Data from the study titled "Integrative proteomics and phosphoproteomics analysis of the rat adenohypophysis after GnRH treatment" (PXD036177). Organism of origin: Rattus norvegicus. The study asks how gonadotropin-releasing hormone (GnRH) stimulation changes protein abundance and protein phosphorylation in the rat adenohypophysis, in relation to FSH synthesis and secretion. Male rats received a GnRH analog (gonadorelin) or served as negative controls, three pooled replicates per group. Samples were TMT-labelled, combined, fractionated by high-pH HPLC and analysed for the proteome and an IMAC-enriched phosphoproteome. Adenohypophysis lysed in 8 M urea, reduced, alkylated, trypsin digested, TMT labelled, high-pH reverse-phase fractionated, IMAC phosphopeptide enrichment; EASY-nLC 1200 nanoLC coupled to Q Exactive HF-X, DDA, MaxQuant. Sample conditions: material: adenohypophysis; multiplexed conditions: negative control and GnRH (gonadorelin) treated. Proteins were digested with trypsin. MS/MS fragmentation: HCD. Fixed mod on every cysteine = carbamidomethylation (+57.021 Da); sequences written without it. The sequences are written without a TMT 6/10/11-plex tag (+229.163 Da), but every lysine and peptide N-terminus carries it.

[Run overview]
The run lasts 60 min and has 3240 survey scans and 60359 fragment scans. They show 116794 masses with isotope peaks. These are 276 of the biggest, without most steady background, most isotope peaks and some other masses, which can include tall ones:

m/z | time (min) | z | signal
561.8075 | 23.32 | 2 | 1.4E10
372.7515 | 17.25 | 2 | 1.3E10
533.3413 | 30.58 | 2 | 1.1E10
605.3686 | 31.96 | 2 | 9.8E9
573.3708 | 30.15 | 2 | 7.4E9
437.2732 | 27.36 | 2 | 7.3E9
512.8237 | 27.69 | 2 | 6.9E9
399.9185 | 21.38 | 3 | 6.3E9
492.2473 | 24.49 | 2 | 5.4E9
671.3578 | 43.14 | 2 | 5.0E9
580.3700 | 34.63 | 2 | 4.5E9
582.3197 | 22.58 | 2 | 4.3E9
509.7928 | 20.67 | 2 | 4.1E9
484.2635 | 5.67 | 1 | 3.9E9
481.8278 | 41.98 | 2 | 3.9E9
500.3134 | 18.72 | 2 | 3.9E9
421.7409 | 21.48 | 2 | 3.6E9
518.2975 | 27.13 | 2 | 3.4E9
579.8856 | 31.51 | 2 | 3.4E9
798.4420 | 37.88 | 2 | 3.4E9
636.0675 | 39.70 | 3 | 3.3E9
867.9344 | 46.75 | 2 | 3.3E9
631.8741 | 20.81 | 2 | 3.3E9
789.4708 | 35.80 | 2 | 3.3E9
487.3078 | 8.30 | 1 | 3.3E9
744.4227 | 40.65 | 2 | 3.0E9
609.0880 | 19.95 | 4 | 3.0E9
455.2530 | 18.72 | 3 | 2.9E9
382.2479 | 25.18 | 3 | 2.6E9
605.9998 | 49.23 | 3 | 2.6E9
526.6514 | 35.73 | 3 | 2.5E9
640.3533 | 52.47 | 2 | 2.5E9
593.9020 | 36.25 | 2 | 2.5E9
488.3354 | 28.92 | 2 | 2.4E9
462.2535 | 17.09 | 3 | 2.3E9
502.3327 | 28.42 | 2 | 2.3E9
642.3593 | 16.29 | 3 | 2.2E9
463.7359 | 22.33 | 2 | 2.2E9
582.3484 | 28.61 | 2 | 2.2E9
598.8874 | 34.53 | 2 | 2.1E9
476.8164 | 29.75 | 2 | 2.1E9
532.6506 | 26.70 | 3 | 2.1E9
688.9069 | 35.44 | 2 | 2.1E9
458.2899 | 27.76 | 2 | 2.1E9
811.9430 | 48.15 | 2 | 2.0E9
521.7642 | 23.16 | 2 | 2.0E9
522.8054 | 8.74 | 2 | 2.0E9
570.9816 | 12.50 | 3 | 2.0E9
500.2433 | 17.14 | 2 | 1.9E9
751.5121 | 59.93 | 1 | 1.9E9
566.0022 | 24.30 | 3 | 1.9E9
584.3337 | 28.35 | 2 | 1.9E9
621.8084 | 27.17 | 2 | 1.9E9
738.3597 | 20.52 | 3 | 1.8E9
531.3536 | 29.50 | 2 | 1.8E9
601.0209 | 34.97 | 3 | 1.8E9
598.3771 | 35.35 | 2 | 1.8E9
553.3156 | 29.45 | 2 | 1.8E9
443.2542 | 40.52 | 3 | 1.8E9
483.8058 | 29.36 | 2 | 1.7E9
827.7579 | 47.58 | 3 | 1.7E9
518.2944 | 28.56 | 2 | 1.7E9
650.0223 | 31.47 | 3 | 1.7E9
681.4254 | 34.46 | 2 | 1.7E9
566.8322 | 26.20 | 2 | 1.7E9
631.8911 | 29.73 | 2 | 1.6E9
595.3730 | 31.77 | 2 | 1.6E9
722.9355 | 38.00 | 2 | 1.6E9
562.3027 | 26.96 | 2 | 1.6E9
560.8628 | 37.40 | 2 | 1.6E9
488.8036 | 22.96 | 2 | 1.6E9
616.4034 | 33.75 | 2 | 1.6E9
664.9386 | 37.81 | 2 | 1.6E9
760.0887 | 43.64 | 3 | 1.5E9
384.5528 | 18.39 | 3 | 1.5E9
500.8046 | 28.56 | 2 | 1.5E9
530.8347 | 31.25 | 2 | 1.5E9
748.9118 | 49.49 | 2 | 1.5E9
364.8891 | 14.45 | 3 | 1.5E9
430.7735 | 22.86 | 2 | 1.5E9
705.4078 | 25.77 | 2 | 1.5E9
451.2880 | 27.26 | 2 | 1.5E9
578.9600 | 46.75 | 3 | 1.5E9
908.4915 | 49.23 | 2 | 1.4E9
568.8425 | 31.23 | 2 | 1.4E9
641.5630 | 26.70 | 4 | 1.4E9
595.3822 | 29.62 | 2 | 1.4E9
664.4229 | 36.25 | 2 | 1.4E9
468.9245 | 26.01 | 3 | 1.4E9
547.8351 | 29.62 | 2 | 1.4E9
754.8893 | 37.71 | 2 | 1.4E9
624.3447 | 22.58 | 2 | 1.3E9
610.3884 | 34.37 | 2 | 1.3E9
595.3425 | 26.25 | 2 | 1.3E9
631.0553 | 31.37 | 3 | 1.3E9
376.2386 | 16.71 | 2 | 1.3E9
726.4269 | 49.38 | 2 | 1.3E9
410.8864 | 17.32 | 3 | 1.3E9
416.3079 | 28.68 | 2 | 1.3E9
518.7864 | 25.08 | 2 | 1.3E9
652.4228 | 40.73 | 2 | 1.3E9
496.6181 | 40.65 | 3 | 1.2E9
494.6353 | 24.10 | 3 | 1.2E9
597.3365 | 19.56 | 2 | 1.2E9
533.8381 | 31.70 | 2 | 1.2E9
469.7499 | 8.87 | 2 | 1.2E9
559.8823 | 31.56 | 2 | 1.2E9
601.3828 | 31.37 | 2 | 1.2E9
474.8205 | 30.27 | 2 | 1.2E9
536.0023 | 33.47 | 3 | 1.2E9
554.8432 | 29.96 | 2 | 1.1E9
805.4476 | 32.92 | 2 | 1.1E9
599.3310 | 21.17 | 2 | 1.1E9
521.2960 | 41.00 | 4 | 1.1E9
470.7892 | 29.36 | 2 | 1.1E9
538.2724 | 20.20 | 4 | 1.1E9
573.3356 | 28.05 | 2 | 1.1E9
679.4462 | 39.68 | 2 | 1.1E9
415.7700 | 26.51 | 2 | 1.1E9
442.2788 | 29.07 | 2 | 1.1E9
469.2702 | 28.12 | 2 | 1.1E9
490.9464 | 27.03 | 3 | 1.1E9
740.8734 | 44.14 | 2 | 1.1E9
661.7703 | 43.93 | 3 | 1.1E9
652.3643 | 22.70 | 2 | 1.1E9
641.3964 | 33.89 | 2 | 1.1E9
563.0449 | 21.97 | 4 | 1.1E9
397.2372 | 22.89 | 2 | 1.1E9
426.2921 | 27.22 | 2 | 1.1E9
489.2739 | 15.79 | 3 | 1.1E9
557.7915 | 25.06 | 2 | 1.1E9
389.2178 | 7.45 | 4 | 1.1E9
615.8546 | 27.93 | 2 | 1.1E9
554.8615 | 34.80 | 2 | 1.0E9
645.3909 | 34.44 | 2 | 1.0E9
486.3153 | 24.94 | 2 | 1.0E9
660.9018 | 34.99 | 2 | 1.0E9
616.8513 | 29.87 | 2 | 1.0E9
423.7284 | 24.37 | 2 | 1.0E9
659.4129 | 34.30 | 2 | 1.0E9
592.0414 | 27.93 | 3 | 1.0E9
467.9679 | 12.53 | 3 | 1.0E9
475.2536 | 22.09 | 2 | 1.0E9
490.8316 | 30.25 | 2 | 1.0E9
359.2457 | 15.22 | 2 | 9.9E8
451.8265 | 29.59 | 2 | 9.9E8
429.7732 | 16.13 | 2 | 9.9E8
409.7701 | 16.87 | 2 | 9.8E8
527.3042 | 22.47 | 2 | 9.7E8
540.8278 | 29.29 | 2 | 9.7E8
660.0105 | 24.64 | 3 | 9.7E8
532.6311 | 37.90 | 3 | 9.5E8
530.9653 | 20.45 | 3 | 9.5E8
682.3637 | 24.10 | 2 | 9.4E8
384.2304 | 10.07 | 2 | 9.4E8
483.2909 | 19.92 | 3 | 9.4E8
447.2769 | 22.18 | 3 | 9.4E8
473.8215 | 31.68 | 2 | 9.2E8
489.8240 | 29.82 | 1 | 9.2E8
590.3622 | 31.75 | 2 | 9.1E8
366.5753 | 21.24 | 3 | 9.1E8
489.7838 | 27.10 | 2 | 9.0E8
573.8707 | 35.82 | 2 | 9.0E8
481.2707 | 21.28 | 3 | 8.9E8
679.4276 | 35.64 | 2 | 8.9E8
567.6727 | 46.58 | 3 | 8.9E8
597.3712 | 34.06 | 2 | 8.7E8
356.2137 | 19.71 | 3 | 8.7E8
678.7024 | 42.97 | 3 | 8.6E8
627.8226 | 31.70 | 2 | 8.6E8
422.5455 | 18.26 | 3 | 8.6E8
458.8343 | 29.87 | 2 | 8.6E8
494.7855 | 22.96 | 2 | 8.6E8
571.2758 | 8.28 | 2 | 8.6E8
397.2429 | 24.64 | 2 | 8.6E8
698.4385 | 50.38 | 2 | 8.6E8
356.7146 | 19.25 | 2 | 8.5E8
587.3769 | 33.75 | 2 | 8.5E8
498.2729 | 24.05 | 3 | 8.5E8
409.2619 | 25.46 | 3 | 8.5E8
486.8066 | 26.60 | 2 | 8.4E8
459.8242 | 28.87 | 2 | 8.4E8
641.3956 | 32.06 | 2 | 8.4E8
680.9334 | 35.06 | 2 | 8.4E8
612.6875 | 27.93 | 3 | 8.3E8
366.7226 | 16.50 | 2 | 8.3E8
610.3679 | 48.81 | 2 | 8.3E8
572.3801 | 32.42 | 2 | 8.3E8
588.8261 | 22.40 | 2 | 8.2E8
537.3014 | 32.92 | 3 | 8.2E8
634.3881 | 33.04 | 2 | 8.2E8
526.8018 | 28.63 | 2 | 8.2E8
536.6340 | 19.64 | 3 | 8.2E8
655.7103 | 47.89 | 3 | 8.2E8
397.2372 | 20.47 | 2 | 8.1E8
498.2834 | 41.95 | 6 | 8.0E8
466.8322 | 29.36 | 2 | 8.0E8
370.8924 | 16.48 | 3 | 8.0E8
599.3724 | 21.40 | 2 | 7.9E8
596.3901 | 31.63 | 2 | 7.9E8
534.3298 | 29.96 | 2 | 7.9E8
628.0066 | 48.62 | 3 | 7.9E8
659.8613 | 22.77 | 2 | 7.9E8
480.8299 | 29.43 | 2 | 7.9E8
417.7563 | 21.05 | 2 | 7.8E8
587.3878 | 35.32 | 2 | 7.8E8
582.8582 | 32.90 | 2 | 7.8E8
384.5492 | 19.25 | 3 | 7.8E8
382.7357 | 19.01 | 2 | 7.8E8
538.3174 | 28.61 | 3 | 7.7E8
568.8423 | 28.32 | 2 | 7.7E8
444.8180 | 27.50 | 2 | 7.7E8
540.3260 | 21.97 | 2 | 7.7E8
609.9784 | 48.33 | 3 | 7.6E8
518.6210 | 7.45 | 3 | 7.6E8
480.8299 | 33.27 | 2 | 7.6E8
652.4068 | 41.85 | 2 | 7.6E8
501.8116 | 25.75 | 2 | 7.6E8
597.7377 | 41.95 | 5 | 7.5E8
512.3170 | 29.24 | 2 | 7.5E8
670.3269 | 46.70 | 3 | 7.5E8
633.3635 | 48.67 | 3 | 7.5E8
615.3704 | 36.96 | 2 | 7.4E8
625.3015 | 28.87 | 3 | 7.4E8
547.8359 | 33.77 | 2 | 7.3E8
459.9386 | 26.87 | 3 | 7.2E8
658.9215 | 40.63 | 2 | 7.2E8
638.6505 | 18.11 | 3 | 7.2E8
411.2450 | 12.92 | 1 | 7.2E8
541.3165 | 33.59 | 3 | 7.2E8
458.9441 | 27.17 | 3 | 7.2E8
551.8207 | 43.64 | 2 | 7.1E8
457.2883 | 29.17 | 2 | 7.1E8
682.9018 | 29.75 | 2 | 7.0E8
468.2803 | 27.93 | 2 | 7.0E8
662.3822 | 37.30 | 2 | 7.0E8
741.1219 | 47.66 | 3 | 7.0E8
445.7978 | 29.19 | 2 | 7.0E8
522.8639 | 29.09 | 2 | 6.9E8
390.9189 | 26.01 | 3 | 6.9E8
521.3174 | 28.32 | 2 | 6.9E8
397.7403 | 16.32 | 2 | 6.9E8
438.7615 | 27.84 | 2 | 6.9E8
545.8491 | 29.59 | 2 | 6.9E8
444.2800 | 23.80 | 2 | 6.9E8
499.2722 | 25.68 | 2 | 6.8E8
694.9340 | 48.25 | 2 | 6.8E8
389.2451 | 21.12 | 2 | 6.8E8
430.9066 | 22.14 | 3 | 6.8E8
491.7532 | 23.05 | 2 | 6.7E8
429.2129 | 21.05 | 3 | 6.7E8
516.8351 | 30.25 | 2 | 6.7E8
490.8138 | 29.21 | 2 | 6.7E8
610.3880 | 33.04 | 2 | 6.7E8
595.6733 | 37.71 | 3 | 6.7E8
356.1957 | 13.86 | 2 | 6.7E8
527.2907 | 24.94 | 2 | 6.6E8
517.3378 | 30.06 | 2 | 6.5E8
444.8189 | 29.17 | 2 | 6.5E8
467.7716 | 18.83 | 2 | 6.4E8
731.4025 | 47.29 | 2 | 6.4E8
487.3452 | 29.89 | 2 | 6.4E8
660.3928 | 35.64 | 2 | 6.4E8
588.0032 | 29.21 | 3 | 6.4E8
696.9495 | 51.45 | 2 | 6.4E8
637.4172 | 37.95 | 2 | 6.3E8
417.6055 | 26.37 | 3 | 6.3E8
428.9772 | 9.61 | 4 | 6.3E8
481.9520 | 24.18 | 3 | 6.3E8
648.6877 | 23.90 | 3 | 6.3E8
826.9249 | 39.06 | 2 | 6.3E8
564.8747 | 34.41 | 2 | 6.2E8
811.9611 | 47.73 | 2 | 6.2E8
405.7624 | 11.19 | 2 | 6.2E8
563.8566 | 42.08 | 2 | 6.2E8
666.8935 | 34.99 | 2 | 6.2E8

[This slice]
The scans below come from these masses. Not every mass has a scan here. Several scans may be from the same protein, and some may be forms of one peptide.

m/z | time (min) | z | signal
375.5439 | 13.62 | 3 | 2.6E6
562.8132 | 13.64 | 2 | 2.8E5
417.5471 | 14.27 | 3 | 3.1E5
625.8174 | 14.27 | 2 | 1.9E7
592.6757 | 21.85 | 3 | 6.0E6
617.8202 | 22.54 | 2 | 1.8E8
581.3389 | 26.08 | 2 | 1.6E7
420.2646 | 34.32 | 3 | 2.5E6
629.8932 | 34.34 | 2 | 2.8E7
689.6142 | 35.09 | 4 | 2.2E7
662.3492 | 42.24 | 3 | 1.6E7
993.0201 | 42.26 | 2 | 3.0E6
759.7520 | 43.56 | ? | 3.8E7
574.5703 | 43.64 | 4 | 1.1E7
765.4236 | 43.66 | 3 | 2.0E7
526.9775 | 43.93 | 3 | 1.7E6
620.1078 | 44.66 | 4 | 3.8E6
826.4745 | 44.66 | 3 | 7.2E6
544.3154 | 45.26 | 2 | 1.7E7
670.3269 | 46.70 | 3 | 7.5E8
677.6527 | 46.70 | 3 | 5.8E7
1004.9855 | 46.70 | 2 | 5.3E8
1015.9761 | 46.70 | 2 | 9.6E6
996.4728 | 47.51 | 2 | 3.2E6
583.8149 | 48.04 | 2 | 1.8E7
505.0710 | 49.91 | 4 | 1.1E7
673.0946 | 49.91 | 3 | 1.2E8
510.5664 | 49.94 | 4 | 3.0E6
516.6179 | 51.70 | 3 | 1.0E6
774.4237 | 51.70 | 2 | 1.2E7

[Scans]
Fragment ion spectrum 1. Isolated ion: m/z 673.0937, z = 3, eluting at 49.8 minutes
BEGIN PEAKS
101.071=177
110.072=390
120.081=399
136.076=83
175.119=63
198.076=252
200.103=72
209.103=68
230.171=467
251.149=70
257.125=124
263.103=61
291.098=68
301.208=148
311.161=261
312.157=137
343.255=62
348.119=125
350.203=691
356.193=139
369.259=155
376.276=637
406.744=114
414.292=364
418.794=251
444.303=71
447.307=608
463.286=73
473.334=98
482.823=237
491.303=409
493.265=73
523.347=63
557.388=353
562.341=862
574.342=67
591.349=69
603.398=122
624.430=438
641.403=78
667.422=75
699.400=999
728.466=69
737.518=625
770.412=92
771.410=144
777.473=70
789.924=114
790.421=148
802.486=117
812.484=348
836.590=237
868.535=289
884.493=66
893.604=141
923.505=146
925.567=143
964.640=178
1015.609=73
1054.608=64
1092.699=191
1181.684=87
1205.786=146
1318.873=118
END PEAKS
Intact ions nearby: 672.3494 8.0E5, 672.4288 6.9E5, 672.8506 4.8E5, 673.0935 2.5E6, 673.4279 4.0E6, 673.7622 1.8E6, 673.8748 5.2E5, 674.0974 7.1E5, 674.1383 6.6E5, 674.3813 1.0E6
Possible identities:
- ALPLIVGAQLIHADK: 99%
From: Heterochromatin protein 1-binding protein 3 (Hp1bp3, Q6P747)
Identified fragments: 101.07 = imm(Q), 110.07 = imm(H), 200.10 = internal-AQ, 209.10 = internal-HA, 230.17 = intact tag, 251.15 = internal-IH, 257.13 = internal-GAQ, 301.21 = b1, 350.20 = y4 2+, 356.19 = internal-VGAQ, 376.28 = y1, 406.74 = y5 2+, 414.29 = b2, 463.29 = y6 2+, 491.30 = y2, 562.34 = y3, 591.35 = y9 2+, 624.43 = b4, 667.42 = precursor-NH3 3+, 699.40 = y4, 728.47 = b12 2+, 737.52 = b5, 802.49 = y13 2+, 812.48 = y5, 836.59 = b6, 893.60 = b7, 925.57 = y6, 964.64 = b8, 1092.70 = b9, 1181.68 = y9, 1205.79 = b10, 1318.87 = b11

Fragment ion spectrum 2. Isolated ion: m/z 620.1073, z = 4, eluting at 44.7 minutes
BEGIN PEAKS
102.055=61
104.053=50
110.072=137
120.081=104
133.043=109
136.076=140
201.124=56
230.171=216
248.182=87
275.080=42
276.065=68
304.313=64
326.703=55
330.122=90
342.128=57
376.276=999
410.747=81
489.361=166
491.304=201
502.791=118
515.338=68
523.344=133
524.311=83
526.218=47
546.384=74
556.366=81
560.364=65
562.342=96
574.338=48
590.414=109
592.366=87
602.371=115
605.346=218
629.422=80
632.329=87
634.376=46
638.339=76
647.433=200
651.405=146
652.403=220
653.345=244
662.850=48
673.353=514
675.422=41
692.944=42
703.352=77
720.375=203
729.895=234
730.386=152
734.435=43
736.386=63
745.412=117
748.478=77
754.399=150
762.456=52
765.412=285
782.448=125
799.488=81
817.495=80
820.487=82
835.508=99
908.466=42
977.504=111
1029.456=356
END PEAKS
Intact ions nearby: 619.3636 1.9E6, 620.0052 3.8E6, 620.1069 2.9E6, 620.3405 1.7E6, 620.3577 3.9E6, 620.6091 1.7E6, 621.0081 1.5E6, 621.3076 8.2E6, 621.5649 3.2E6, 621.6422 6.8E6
Possible identities:
- LTAHPAPSPEDLALSTGTIK: 99%
From: Murinoglobulin-2 (Mug2, Q6IE52)
Identified fragments: 102.06 = imm(E), 110.07 = imm(H), 201.12 = internal-LS, 230.17 = intact tag, 326.70 = b4 2+, 342.13 = internal-PED, 376.28 = y1, 410.75 = b6 2+, 489.36 = y2, 502.79 = b8 2+, 515.34 = b3, 526.22 = internal-PSPED, 590.41 = y3, 629.42 = y4-H2O, 647.43 = y4, 652.40 = b4, 673.35 = b11 2+, 729.90 = b12 2+, 748.48 = y5, 765.41 = b13 2+, 817.50 = y6-H2O, 820.49 = b6, 835.51 = y6

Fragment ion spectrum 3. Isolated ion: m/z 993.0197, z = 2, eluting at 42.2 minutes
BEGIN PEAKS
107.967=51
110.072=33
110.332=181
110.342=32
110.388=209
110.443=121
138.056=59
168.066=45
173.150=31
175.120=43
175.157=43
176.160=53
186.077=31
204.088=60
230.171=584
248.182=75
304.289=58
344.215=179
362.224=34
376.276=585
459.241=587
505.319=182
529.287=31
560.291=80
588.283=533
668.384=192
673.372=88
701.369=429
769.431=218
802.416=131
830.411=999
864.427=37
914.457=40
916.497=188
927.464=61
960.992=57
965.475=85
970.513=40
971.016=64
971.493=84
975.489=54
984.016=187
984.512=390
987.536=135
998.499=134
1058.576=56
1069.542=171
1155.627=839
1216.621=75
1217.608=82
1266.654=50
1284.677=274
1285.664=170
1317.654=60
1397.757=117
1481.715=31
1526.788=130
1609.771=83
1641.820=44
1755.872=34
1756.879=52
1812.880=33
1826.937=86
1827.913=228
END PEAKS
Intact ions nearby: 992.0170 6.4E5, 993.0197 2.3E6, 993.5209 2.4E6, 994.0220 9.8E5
Possible identities:
- NDEIEPAAFTYEK: 99%
From: 1-phosphatidylinositol 4,5-bisphosphate phosphodiesterase beta-4 (Plcb4, Q9QW07)
Identified fragments: 230.17 = intact tag, 344.22 = b1, 376.28 = y1, 459.24 = b2, 505.32 = y2, 560.29 = a3, 588.28 = b3, 668.38 = y3, 673.37 = a4, 701.37 = b4, 769.43 = y4, 802.42 = a5, 830.41 = b5, 916.50 = y5, 927.46 = b6, 970.51 = y6-NH3, 984.02 = precursor-H2O 2+, 984.51 = precursor-NH3 2+, 987.54 = y6, 998.50 = b7, 1058.58 = y7, 1069.54 = b8, 1155.63 = y8, 1216.62 = b9, 1266.65 = y9-H2O, 1284.68 = y9, 1317.65 = b10, 1397.76 = y10, 1526.79 = y11, 1609.77 = b12, 1641.82 = y12

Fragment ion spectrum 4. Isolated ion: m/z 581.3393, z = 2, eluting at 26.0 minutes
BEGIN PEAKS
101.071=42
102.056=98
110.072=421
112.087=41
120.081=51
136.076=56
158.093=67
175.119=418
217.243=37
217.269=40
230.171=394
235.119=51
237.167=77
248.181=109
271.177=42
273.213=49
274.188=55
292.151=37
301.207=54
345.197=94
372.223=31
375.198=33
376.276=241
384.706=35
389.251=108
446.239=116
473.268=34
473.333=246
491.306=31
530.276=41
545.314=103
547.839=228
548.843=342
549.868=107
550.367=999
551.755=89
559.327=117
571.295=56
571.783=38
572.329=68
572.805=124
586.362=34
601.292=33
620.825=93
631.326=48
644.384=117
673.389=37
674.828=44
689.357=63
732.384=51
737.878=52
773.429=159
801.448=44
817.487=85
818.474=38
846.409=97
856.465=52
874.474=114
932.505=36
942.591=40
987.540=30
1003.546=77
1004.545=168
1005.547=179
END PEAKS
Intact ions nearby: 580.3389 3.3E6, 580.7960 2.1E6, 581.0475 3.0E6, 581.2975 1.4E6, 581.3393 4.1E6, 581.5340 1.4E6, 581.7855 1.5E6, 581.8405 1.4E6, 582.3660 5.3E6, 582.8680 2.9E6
Possible identities:
- DTVVETIR: 99%
From: Murinoglobulin-2 (Mug2, Q6IE52)
Identified fragments: 102.06 = imm(E), 112.09 = imm(R-NH3), 158.09 = y1-NH3, 175.12 = y1, 230.17 = intact tag, 271.18 = y2-NH3, 345.20 = b1, 372.22 = y3-NH3, 389.25 = y3, 446.24 = b2, 545.31 = b3, 572.33 = precursor-H2O 2+, 644.38 = b4, 773.43 = b5, 817.49 = y7, 856.47 = b6-H2O, 874.47 = b6

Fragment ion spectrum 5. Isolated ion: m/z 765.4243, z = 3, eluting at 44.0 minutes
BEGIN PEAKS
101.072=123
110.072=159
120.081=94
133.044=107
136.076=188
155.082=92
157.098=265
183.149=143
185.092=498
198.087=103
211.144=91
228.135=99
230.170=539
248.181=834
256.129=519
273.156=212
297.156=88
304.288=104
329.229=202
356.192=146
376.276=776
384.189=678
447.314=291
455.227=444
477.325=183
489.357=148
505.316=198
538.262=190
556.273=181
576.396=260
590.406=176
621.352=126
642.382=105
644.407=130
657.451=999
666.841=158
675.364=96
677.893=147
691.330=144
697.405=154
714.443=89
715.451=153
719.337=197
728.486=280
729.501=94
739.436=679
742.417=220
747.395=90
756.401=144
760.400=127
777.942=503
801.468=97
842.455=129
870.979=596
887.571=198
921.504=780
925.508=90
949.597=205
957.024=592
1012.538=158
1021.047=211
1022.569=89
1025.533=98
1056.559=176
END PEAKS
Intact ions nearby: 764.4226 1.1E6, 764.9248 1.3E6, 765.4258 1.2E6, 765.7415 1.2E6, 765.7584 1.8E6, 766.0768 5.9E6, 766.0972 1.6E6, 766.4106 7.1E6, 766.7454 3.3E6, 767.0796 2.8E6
Possible identities:
- IVSNASCTTNCLALLAK: 90%
From: a variant or close relative of Glyceraldehyde-3-phosphate dehydrogenase (Gapdh, P04797)
Identified fragments: 133.04 = imm(C(cam)), 230.17 = intact tag, 376.28 = y1, 447.31 = y2, 697.41 = b5-NH3, 714.44 = b5, 801.47 = b6

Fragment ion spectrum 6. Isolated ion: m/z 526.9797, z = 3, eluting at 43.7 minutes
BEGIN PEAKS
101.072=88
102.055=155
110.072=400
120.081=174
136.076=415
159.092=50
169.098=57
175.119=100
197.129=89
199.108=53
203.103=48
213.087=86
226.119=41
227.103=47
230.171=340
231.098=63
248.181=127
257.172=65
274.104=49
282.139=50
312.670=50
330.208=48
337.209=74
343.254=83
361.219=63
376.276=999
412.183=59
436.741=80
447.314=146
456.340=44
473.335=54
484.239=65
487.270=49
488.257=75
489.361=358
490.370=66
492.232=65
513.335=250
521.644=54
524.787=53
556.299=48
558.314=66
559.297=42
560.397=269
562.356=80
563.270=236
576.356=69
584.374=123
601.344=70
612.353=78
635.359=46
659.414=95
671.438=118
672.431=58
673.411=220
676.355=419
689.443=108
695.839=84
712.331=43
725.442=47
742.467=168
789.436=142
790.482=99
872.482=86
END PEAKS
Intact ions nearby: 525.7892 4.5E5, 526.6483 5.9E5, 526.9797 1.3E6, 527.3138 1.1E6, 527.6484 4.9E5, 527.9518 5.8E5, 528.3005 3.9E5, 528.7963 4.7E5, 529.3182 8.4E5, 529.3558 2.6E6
Possible identities:
- M(ox)DAILTEAIK: 99%
From: Heterochromatin protein 1-binding protein 3 (Hp1bp3, Q6P747)
Identified fragments: 102.06 = imm(E), 230.17 = intact tag, 376.28 = y1, 489.36 = y2, 492.23 = b2, 560.40 = y3, 563.27 = b3, 612.35 = b4-CH4SO, 676.36 = b4, 689.44 = y4, 725.44 = b5-CH4SO, 789.44 = b5, 790.48 = y5, 872.48 = b6-H2O

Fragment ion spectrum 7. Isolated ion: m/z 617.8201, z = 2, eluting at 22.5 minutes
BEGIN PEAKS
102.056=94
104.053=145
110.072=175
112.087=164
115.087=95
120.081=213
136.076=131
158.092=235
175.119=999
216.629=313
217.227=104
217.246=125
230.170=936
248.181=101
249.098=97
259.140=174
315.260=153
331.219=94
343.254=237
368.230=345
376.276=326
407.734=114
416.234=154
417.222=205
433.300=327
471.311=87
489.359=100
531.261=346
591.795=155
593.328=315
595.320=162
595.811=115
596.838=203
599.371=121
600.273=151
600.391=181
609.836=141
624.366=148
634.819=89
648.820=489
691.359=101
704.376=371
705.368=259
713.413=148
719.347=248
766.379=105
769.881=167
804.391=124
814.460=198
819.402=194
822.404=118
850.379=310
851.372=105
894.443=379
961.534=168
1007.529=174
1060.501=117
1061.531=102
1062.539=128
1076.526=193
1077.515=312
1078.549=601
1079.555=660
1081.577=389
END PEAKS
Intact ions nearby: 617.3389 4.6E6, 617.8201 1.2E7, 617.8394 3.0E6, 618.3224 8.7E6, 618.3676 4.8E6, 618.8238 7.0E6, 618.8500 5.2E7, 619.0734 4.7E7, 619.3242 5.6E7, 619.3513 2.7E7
Possible identities:
- ADDSTMPIR: 99%
From: Heterochromatin protein 1-binding protein 3 (Hp1bp3, Q6P747)
Identified fragments: 104.05 = imm(M), 112.09 = imm(R-NH3), 158.09 = y1-NH3, 175.12 = y1, 230.17 = intact tag, 368.23 = y3-NH3, 416.23 = b2, 531.26 = b3, 704.38 = y6, 719.35 = b5, 819.40 = y7, 850.38 = b6

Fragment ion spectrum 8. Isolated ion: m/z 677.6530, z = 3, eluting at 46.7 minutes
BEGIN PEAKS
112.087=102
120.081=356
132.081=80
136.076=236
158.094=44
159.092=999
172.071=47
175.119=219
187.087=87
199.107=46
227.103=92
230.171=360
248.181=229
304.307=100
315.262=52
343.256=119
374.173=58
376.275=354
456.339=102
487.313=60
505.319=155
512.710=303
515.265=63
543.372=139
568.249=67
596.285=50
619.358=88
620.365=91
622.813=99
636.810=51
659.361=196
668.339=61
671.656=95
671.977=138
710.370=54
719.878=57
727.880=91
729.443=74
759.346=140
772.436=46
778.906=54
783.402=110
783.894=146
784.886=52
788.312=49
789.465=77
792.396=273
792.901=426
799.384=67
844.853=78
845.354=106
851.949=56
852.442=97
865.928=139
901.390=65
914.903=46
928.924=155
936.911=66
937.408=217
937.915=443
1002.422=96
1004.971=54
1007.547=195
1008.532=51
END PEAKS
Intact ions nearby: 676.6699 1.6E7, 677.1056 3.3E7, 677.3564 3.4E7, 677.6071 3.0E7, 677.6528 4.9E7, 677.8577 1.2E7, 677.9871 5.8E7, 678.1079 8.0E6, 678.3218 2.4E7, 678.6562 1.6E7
Possible identities:
- LISWYDNEYGYSNR and a sodium ion in place of a proton (+21.982 Da), position not fixed by the fragments: 90%
From: Glyceraldehyde-3-phosphate dehydrogenase (Gapdh, P04797)
Identified fragments: 112.09 = imm(R-NH3), 136.08 = imm(Y), 158.09 = y1-NH3, 159.09 = imm(W), 175.12 = y1, 230.17 = intact tag, 315.26 = a1, 343.26 = b1, 456.34 = b2, 512.71 = y8 2+, 543.37 = b3, 596.29 = y5, 671.66 = precursor-H2O 3+, 671.98 = precursor-NH3 3+, 759.35 = y6, 788.31 = y12 2+, 844.85 = y13 2+, 845.35 = y13 2+ M+1, 1007.55 = b6

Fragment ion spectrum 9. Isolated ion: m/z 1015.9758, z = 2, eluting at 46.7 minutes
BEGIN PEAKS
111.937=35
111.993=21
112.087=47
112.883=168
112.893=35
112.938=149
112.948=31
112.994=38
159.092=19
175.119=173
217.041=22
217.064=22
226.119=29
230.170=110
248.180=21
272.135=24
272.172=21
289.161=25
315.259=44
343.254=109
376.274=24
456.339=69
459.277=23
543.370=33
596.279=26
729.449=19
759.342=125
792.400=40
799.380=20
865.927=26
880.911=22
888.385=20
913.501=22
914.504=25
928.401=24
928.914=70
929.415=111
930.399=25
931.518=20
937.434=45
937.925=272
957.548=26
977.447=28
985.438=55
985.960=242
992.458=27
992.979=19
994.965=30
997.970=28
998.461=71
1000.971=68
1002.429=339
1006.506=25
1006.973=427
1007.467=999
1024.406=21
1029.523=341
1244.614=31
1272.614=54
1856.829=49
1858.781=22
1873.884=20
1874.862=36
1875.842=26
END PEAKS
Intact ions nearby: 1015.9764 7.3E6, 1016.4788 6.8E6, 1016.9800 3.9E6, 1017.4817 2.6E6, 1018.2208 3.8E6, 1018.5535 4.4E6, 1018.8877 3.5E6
The same neutral mass as scan 8, at another charge and at about the same time. A modification may sit on another residue here, which would move the fragments between the two sites. The peaks in common include that scan's b1, b2, b3, y1, y5 and y6.
Possible identities:
- LISWYDNEYGYSNR with a sodium ion in place of a proton (+21.982 Da) (unlocalised): 90%
From: Glyceraldehyde-3-phosphate dehydrogenase (Gapdh, P04797)
Identified fragments: 112.09 = imm(R-NH3), 159.09 = imm(W), 175.12 = y1, 230.17 = intact tag, 272.14 = y2-NH3, 289.16 = y2, 315.26 = a1, 343.25 = b1, 456.34 = b2, 543.37 = b3, 596.28 = y5, 729.45 = b4, 759.34 = y6, 888.39 = y7, 1002.43 = y8, 1006.97 = precursor-H2O 2+, 1007.47 = precursor-NH3 2+, 1029.52 = b6, 1244.61 = a8, 1272.61 = b8, 1856.83 = b13

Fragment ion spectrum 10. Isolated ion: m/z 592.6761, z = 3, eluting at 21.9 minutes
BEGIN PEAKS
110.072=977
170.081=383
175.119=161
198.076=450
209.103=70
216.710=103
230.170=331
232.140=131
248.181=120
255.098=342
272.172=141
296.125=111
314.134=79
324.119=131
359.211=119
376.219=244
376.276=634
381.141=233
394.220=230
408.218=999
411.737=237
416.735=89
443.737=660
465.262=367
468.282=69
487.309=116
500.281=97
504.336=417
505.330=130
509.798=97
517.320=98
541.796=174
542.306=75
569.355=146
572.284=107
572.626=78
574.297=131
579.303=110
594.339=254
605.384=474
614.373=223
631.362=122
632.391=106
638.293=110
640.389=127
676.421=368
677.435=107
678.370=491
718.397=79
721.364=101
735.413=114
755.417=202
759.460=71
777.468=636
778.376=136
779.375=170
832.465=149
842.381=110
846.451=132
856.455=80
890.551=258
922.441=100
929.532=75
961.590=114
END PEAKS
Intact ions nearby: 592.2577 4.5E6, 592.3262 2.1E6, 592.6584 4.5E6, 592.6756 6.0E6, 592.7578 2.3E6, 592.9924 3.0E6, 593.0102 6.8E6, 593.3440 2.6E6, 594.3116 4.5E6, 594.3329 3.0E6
Possible identities:
- M(ox)TTVHAITATQK: 99%
From: Glyceraldehyde-3-phosphate dehydrogenase (Gapdh, P04797)
Identified fragments: 110.07 = imm(H), 209.10 = internal-HA, 230.17 = intact tag, 376.28 = y1, 408.22 = b5 2+, 443.74 = b6 2+, 487.31 = y2-NH3, 500.28 = b7 2+, 504.34 = y2, 541.80 = b8-H2O 2+, 579.30 = b3, 605.38 = y3, 614.37 = b4-CH4SO, 676.42 = y4, 678.37 = b4, 759.46 = y5-H2O, 777.47 = y5, 890.55 = y6, 961.59 = y7

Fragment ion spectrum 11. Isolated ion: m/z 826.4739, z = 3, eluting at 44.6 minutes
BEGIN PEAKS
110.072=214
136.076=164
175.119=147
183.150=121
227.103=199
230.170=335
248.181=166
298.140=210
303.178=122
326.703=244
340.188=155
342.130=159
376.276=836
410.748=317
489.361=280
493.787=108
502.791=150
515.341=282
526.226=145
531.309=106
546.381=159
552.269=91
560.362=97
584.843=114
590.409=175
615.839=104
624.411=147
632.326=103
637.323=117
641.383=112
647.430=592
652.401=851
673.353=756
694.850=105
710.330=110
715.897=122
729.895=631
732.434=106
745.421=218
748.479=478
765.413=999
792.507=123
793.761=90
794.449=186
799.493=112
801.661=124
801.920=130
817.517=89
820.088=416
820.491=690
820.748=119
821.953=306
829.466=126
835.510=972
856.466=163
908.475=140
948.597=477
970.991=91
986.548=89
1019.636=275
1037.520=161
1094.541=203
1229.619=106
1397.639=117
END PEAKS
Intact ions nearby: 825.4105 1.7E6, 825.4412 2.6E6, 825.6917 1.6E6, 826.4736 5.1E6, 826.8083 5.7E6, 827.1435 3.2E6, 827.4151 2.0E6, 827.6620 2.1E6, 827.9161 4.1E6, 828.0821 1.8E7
The same neutral mass as scan 2, in a different charge state and at about the same time. Shared peaks include scan 2's b12 2+, b13 2+, y1, y2, y3, y4, y5 and y6.
Possible identities:
- LTAHPAPSPEDLALSTGTIK: 99%
From: Murinoglobulin-2 (Mug2, Q6IE52)
Identified fragments: 110.07 = imm(H), 227.10 = internal-PE, 230.17 = intact tag, 326.70 = b4 2+, 342.13 = internal-PED, 376.28 = y1, 410.75 = b6 2+, 489.36 = y2, 493.79 = b8-H2O 2+, 502.79 = b8 2+, 515.34 = b3, 590.41 = y3, 615.84 = b10 2+, 647.43 = y4, 652.40 = b4, 673.35 = b11 2+, 729.90 = b12 2+, 748.48 = y5, 765.41 = b13 2+, 820.49 = b6, 821.95 = b14 2+, 829.47 = y14 2+, 835.51 = y6, 856.47 = b15-H2O 2+, 948.60 = y7, 1019.64 = y8

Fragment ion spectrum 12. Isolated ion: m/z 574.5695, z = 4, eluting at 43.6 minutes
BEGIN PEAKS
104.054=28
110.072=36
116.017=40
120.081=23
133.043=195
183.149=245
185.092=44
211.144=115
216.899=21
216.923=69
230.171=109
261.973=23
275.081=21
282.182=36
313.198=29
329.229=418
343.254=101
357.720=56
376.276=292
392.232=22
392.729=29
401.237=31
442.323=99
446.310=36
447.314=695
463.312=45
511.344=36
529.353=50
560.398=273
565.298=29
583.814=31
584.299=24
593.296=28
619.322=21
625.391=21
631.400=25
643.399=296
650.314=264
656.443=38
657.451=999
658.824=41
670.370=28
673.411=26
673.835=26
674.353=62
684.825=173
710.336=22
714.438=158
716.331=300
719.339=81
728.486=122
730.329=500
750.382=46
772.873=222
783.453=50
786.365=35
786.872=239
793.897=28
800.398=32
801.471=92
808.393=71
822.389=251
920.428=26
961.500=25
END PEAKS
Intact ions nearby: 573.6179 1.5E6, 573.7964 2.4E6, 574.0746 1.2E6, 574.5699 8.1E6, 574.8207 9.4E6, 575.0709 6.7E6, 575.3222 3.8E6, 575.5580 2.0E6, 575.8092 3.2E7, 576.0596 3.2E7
Possible identities:
- IVSNASCTTNCLALLAK with an M+1 precursor: 45%
- IVSNASCTTN(deam)CLALLAK: 45%
From: a variant or close relative of Glyceraldehyde-3-phosphate dehydrogenase (Gapdh, P04797)
Identified fragments (top candidate): 133.04 = imm(C(cam)), 230.17 = intact tag, 343.25 = b1, 376.28 = y1, 442.32 = b2, 447.31 = y2, 511.34 = b3-H2O, 529.35 = b3, 560.40 = y3, 625.39 = b4-H2O, 643.40 = b4, 714.44 = b5, 783.45 = b6-H2O, 801.47 = b6, 961.50 = b7

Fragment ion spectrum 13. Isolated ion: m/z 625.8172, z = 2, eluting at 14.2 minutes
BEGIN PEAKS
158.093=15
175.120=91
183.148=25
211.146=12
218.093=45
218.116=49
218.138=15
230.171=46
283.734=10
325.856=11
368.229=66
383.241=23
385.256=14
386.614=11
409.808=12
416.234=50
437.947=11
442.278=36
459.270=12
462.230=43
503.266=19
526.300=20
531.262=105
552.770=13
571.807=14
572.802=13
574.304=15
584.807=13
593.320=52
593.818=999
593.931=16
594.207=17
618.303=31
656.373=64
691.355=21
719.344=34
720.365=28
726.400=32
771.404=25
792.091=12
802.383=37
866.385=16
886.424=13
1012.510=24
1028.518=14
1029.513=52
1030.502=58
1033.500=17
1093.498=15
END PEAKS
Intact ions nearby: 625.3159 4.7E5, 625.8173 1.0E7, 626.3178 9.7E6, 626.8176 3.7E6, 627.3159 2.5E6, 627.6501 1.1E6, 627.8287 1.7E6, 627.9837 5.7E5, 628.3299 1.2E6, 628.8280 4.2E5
Relative to scan 7, this peptide measures about 15.99 Da heavier. Shared peaks include that scan's b2, b3, b5 and y1. Shifted by that mass: scan 7's b6 to 866.39, y6 to 720.37.
Possible identities:
- ADDSTM(ox)PIR: 99%
From: Heterochromatin protein 1-binding protein 3 (Hp1bp3, Q6P747)
Identified fragments: 158.09 = y1-NH3, 175.12 = y1, 230.17 = intact tag, 368.23 = y3-NH3, 385.26 = y3, 416.23 = b2, 503.27 = a3, 531.26 = b3, 593.82 = precursor-CH4SO 2+, 618.30 = b4, 656.37 = y6-CH4SO, 719.34 = b5, 720.37 = y6, 771.40 = y7-CH4SO, 802.38 = b6-CH4SO, 866.39 = b6, 886.42 = y8-CH4SO

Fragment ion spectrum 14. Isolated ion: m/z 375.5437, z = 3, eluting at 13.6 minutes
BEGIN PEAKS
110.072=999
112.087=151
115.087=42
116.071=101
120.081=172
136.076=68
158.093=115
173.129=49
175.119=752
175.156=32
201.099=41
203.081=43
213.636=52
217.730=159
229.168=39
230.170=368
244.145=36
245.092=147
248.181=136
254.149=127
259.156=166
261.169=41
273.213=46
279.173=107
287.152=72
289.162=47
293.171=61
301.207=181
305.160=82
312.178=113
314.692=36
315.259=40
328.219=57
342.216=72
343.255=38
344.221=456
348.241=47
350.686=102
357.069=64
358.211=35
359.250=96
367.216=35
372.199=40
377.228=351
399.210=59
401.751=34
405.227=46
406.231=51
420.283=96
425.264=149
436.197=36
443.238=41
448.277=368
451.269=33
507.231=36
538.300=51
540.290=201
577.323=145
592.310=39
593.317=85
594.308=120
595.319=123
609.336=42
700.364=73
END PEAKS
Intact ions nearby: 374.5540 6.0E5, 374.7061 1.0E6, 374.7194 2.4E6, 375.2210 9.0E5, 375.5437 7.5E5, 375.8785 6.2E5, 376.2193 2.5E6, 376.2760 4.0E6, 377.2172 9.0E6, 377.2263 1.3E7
Possible identities:
- AFHDLHR: 99%
From: Reticulon-4 receptor-like 1 (Rtn4rl1, Q80WD0)
Identified fragments: 110.07 = imm(H), 112.09 = imm(R-NH3), 120.08 = imm(F), 158.09 = y1-NH3, 175.12 = y1, 230.17 = intact tag, 273.21 = a1, 293.17 = b3 2+, 301.21 = b1, 312.18 = y2, 350.69 = b4 2+, 420.28 = a2, 425.26 = y3, 448.28 = b2, 540.29 = y4, 700.36 = b4

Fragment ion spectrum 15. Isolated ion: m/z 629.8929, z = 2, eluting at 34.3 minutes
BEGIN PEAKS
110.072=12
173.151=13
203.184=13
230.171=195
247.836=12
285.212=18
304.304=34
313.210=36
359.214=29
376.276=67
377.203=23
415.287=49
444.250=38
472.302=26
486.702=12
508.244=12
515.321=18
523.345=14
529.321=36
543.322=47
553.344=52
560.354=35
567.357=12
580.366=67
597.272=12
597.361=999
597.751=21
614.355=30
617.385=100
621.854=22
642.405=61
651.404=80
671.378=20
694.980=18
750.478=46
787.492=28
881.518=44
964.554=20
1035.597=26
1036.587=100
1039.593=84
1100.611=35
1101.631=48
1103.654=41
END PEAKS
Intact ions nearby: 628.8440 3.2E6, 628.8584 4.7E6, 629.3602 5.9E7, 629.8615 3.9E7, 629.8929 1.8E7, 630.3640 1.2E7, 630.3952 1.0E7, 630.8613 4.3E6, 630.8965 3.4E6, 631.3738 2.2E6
Possible identities:
- ELGLPSGK: 90%
From: 1-phosphatidylinositol 4,5-bisphosphate phosphodiesterase beta-4 (Plcb4, Q9QW07)
Identified fragments: 230.17 = intact tag, 359.21 = b1, 376.28 = y1, 415.29 = y2-H2O, 472.30 = b2, 529.32 = b3, 617.39 = y4, 642.41 = b4, 787.49 = y6
Likely interfering peptide: M(ox)MVAGFK (2+), giving 523.35 = y2, 580.37 = y3, 651.40 = y4, 750.48 = y5, 881.52 = y6

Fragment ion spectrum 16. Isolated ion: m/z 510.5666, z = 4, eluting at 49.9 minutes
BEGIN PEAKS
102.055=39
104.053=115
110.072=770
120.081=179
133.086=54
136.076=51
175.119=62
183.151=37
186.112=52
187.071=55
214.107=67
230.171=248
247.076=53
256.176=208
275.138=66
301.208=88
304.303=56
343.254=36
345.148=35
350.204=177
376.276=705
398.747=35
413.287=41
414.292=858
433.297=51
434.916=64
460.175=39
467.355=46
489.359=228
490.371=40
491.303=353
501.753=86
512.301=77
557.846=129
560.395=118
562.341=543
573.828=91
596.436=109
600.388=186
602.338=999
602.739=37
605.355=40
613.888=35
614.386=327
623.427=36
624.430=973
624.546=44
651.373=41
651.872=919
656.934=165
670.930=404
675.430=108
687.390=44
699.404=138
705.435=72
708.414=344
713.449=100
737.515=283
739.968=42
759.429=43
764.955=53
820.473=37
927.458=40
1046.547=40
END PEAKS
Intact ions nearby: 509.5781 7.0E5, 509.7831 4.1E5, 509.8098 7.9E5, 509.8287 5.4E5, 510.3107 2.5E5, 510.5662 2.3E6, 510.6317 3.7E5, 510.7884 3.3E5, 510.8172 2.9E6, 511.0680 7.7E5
Possible identities: not identified

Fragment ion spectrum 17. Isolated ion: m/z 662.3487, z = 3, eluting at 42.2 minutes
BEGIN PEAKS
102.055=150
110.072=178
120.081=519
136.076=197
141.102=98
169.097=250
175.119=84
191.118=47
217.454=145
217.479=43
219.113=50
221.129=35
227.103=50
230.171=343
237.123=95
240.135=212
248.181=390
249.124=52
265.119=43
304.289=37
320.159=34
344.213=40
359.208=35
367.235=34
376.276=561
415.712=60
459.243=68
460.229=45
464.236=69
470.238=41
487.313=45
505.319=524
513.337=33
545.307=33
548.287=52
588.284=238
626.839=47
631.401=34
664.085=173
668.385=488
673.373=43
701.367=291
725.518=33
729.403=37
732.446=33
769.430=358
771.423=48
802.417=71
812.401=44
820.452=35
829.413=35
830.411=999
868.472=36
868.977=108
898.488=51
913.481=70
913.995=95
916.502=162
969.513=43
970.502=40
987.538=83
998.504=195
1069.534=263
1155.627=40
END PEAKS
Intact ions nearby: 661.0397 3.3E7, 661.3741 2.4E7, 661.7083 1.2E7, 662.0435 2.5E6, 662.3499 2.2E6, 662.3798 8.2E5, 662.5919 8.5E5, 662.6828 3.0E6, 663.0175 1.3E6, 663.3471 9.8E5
Same neutral mass as scan 3, at another charge and at about the same time. The peaks in common include scan 3's b8, y1, y2, y3, y4, y5, y6 and y8.
Possible identities:
- NDEIEPAAFTYEK: 99%
From: 1-phosphatidylinositol 4,5-bisphosphate phosphodiesterase beta-4 (Plcb4, Q9QW07)
Identified fragments: 102.06 = imm(E), 120.08 = imm(F), 136.08 = imm(Y), 141.10 = internal-PA-CO, 169.10 = internal-PA, 191.12 = internal-AF-CO, 219.11 = internal-AF, 221.13 = internal-FT-CO, 227.10 = internal-EP, 230.17 = intact tag, 237.12 = internal-TY-CO, 240.14 = internal-PAA, 249.12 = internal-FT, 265.12 = internal-TY, 320.16 = internal-AFT, 344.21 = b1, 376.28 = y1, 459.24 = b2, 487.31 = y2-H2O, 505.32 = y2, 588.28 = b3, 668.39 = y3, 673.37 = a4, 701.37 = b4, 769.43 = y4, 802.42 = a5, 812.40 = b5-H2O, 830.41 = b5, 898.49 = y5-H2O, 916.50 = y5, 970.50 = y6-NH3, 987.54 = y6, 998.50 = b7, 1069.53 = b8, 1155.63 = y8

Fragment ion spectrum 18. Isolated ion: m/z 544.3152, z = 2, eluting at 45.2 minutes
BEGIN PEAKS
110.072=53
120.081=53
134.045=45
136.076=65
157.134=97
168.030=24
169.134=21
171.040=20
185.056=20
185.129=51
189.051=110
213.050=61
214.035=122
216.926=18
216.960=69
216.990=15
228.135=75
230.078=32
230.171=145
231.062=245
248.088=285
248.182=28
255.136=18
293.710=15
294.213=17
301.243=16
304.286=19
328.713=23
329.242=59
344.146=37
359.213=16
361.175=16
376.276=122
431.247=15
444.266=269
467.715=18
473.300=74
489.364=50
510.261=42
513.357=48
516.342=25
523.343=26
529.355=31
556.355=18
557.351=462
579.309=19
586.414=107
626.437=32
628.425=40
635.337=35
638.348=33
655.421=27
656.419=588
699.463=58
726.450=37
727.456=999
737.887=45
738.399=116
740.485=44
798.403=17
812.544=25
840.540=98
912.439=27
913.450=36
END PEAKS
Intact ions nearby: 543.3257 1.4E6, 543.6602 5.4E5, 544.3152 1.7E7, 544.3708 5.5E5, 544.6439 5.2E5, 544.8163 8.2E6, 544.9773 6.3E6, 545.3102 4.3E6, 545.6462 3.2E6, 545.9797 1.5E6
Possible identities:
- VDIVAIND: 99%
From: Glyceraldehyde-3-phosphate dehydrogenase (Gapdh, P04797)
Identified fragments: 134.05 = y1, 157.13 = internal-AI-CO, 185.13 = internal-AI, 228.14 = internal-IN, 230.08 = y2-H2O, 230.17 = intact tag, 231.06 = y2-NH3, 248.09 = y2, 301.24 = a1, 329.24 = b1, 344.15 = y3-NH3, 361.18 = y3, 444.27 = b2, 529.36 = a3, 557.35 = b3, 628.43 = a4, 656.42 = b4, 699.46 = a5, 727.46 = b5, 812.54 = a6, 840.54 = b6

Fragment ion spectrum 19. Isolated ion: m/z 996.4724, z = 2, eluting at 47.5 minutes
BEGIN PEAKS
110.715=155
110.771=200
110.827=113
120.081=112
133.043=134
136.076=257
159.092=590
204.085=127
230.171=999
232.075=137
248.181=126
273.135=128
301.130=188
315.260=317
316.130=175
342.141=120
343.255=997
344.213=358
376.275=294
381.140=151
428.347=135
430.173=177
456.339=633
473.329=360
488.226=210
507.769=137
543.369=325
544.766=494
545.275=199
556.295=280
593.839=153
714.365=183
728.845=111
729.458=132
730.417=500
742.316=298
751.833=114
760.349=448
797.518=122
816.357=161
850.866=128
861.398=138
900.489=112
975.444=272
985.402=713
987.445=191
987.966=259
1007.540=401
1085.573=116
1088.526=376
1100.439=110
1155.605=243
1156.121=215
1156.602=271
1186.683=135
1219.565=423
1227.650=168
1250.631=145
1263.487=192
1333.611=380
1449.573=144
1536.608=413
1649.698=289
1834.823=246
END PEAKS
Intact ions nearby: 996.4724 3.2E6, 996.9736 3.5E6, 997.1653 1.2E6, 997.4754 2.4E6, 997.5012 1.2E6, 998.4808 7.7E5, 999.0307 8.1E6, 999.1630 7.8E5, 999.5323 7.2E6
Compared with scan 9, the neutral mass is about 39.01 Da lighter. The peaks in common include scan 9's b1, b2, b3 and b4.
Possible identities:
- LISWYDNEYGYSN(-nh3)R: 70%
From: Glyceraldehyde-3-phosphate dehydrogenase (Gapdh, P04797), if the peptide is right
Identified fragments: 136.08 = imm(Y), 159.09 = imm(W), 230.17 = intact tag, 315.26 = a1, 342.14 = y3-NH3, 343.26 = b1, 428.35 = a2, 456.34 = b2, 543.37 = b3, 729.46 = b4, 742.32 = y6, 985.40 = y8, 987.97 = precursor-NH3 2+, 1007.54 = b6, 1100.44 = y9, 1250.63 = b8, 1263.49 = y10, 1449.57 = y11, 1536.61 = y12, 1649.70 = y13

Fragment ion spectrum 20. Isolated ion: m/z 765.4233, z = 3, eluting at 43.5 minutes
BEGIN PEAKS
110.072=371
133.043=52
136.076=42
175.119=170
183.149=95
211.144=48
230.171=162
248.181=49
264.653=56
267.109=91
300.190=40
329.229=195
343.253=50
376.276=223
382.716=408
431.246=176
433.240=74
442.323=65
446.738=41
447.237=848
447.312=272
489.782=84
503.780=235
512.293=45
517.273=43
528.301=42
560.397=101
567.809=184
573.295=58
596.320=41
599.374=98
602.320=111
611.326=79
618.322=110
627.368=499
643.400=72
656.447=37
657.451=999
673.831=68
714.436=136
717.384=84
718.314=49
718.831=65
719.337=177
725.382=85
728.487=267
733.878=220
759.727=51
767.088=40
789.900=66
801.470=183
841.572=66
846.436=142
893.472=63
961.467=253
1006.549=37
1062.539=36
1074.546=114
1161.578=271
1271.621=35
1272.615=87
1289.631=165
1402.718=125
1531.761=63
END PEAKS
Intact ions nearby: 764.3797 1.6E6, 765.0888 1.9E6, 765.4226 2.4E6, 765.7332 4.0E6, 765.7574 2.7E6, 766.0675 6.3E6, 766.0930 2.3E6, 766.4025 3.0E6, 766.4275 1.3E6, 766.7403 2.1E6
Same precursor as scan 5. The peaks in common include scan 5's b5, b6, y1 and y2.
Possible identities:
- IVSNASCTTNCLALLAK: 90%
From: a variant or close relative of Glyceraldehyde-3-phosphate dehydrogenase (Gapdh, P04797)
Identified fragments: 133.04 = imm(C(cam)), 230.17 = intact tag, 343.25 = b1, 376.28 = y1, 442.32 = b2, 447.31 = y2, 560.40 = y3, 643.40 = b4, 656.45 = y4-NH3, 714.44 = b5, 801.47 = b6, 1062.54 = b8
Likely interfering peptide: SNPVHEIQSLDEVTNLDR (3+), giving 175.12 = y1, 431.25 = b2, 517.27 = y4, 528.30 = b3, 618.32 = y5, 627.37 = b4, 717.38 = y6, 846.44 = y7, 893.47 = b6, 1006.55 = b7, 1074.55 = y9, 1161.58 = y10, 1289.63 = y11, 1402.72 = y12, 1531.76 = y13

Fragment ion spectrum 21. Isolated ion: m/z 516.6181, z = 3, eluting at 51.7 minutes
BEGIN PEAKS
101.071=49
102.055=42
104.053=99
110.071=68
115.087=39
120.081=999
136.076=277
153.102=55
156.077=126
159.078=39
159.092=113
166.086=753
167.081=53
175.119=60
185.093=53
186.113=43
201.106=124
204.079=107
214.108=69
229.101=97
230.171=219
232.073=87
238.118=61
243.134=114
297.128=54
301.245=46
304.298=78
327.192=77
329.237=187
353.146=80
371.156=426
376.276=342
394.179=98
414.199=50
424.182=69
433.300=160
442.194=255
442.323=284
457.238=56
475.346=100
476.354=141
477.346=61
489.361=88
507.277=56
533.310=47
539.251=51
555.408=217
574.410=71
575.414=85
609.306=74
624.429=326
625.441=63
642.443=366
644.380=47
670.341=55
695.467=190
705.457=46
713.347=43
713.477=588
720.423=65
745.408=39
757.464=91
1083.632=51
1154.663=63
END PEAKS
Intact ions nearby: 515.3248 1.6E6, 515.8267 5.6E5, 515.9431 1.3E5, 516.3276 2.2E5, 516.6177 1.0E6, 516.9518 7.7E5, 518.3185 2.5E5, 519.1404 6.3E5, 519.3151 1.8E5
Possible identities:
- VIISAPSADAPMF: 99%
From: Glyceraldehyde-3-phosphate dehydrogenase (Gapdh, P04797)
Identified fragments: 104.05 = imm(M), 120.08 = imm(F), 159.08 = internal-SA, 166.09 = y1, 167.08 = internal-PS-H2O, 185.09 = internal-PS, 201.11 = internal-PM-CO, 229.10 = internal-PM, 230.17 = intact tag, 297.13 = y2, 301.25 = a1, 329.24 = b1, 371.16 = internal-PSAD, 394.18 = y3, 442.19 = internal-PSADA, 442.32 = b2, 539.25 = internal-PSADAP, 555.41 = b3, 624.43 = b4-H2O, 642.44 = b4, 695.47 = b5-H2O, 713.48 = b5, 1083.63 = b9, 1154.66 = b10

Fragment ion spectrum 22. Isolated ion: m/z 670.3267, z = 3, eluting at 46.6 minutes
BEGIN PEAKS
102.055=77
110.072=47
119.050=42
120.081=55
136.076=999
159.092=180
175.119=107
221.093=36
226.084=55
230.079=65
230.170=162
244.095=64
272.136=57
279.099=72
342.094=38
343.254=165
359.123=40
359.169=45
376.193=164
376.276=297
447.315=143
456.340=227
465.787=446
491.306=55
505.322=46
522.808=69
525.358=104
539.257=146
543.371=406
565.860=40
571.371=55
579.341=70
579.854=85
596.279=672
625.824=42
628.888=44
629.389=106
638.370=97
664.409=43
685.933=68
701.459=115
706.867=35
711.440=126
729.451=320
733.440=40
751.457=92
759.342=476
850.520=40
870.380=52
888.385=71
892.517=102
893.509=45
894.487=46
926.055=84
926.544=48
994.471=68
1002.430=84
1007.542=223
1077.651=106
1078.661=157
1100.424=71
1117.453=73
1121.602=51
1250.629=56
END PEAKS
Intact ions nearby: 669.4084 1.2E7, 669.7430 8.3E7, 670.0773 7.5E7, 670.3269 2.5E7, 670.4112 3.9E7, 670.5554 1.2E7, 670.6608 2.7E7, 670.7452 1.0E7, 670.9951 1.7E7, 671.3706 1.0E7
Against scan 9, the neutral mass is about 21.98 Da lighter. Recurring here: that scan's b2, b3, b4, y1, y5, y6, y7 and y8. Moved by the same mass: that scan's b6 to 1007.54, b8 to 1250.63.
Possible identities:
- LISWYDNEYGYSNR: 99%
From: Glyceraldehyde-3-phosphate dehydrogenase (Gapdh, P04797)
Identified fragments: 102.06 = imm(E), 136.08 = imm(Y), 159.09 = imm(W), 175.12 = y1, 221.09 = internal-YG, 226.08 = internal-NE-H2O, 230.08 = internal-DN, 230.17 = intact tag, 244.10 = internal-NE, 272.14 = y2-NH3, 279.10 = internal-YD, 343.25 = b1, 359.12 = internal-DNE, 359.17 = y3-NH3, 376.19 = y3, 456.34 = b2, 525.36 = b3-H2O, 539.26 = y4, 543.37 = b3, 596.28 = y5, 701.46 = a4, 711.44 = b4-H2O, 729.45 = b4, 759.34 = y6, 870.38 = y7-H2O, 888.39 = y7, 892.52 = b5, 1002.43 = y8, 1007.54 = b6, 1100.42 = y9-NH3, 1117.45 = y9, 1250.63 = b8

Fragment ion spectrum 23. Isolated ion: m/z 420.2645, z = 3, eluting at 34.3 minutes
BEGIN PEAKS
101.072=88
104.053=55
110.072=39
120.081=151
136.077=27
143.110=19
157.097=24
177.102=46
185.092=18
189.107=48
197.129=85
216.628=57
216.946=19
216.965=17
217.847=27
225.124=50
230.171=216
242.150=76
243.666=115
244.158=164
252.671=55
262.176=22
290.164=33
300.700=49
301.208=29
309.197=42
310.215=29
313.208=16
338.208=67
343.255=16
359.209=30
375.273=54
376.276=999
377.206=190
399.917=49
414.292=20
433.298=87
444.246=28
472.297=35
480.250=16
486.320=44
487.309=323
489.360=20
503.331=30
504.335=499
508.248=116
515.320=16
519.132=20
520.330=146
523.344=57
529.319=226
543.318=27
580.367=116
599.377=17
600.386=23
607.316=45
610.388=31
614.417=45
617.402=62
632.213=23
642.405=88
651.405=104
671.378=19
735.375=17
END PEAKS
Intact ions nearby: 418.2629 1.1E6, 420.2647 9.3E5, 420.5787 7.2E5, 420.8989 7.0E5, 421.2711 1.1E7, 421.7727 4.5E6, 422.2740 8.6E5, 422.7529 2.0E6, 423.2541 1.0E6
Same neutral mass as scan 15, at another charge and at about the same time. Recurring here: that scan's b2, b3, b4 and y1.
Possible identities:
- ELGLPSGK: 99%
From: 1-phosphatidylinositol 4,5-bisphosphate phosphodiesterase beta-4 (Plcb4, Q9QW07)
Identified fragments: 230.17 = intact tag, 309.20 = y4 2+, 376.28 = y1, 433.30 = y2, 472.30 = b2, 520.33 = y3, 529.32 = b3, 599.38 = y4-H2O, 642.41 = b4
Likely interfering peptide: M(ox)MVAGFK (3+), giving 508.25 = b2, 523.34 = y2, 580.37 = y3, 607.32 = b3, 651.41 = y4, 735.38 = b5

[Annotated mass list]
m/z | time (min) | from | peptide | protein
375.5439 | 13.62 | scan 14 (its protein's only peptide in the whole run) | AFHDLHR | Rtn4rl1 (rests on one peptide)
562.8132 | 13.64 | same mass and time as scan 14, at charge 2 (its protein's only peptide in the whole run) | AFHDLHR | Rtn4rl1 (rests on one peptide)
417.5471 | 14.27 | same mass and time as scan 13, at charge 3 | ADDSTM(ox)PIR | Hp1bp3
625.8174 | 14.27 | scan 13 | ADDSTM(ox)PIR | Hp1bp3
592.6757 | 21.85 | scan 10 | M(ox)TTVHAITATQK | Gapdh
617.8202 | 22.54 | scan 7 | ADDSTMPIR | Hp1bp3
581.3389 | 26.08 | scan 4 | DTVVETIR | Mug2
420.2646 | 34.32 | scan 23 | ELGLPSGK | Plcb4
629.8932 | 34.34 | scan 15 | ELGLPSGK | Plcb4
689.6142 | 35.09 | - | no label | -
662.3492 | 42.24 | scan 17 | NDEIEPAAFTYEK | Plcb4
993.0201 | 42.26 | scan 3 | NDEIEPAAFTYEK | Plcb4
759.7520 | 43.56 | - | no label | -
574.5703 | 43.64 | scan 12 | IVSNASCTTNCLALLAK with an M+1 precursor (uncertain) | a variant or close relative of Gapdh
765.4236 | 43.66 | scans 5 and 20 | IVSNASCTTNCLALLAK | a variant or close relative of Gapdh
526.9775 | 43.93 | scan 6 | M(ox)DAILTEAIK | Hp1bp3
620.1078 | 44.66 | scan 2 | LTAHPAPSPEDLALSTGTIK | Mug2
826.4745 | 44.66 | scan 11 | LTAHPAPSPEDLALSTGTIK | Mug2
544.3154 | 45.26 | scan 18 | VDIVAIND | Gapdh
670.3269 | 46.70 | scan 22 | LISWYDNEYGYSNR | Gapdh
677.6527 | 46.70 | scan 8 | LISWYDNEYGYSNR plus a sodium ion in place of a proton (+21.982 Da), site not determined | Gapdh
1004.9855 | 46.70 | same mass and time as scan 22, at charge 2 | LISWYDNEYGYSNR | Gapdh
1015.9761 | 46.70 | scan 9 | LISWYDNEYGYSNR plus a sodium ion in place of a proton (+21.982 Da), site not determined | Gapdh
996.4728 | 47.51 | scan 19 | LISWYDNEYGYSN(-nh3)R (uncertain) | Gapdh, if the peptide is right
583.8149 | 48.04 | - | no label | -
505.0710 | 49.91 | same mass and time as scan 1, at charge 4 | ALPLIVGAQLIHADK | Hp1bp3
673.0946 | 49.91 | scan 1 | ALPLIVGAQLIHADK | Hp1bp3
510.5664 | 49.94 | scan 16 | no label | -
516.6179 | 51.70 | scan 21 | VIISAPSADAPMF | Gapdh
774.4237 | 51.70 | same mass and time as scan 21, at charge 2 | VIISAPSADAPMF | Gapdh

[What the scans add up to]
- Scans 1, 6, 7 and 13: 3 peptides of Heterochromatin protein 1-binding protein 3 (Hp1bp3, Q6P747). These scans cover residues 15-29, 34-42 and 161-170 of its 553 residues.
- Scans 2, 4 and 11: 2 peptides of Murinoglobulin-2 (Mug2, Q6IE52). These scans cover residues 702-709 and 1191-1210 of its 1448 residues.
- Scans 3, 15, 17 and 23: 2 peptides of 1-phosphatidylinositol 4,5-bisphosphate phosphodiesterase beta-4 (Plcb4, Q9QW07). These scans cover residues 188-208 of its 1175 residues.
- Scans 5, 8, 9, 10, 12, 18, 20, 21 and 22: 5 peptides of Glyceraldehyde-3-phosphate dehydrogenase (Gapdh, P04797) or of its close relatives. Scan 19 may belong here too.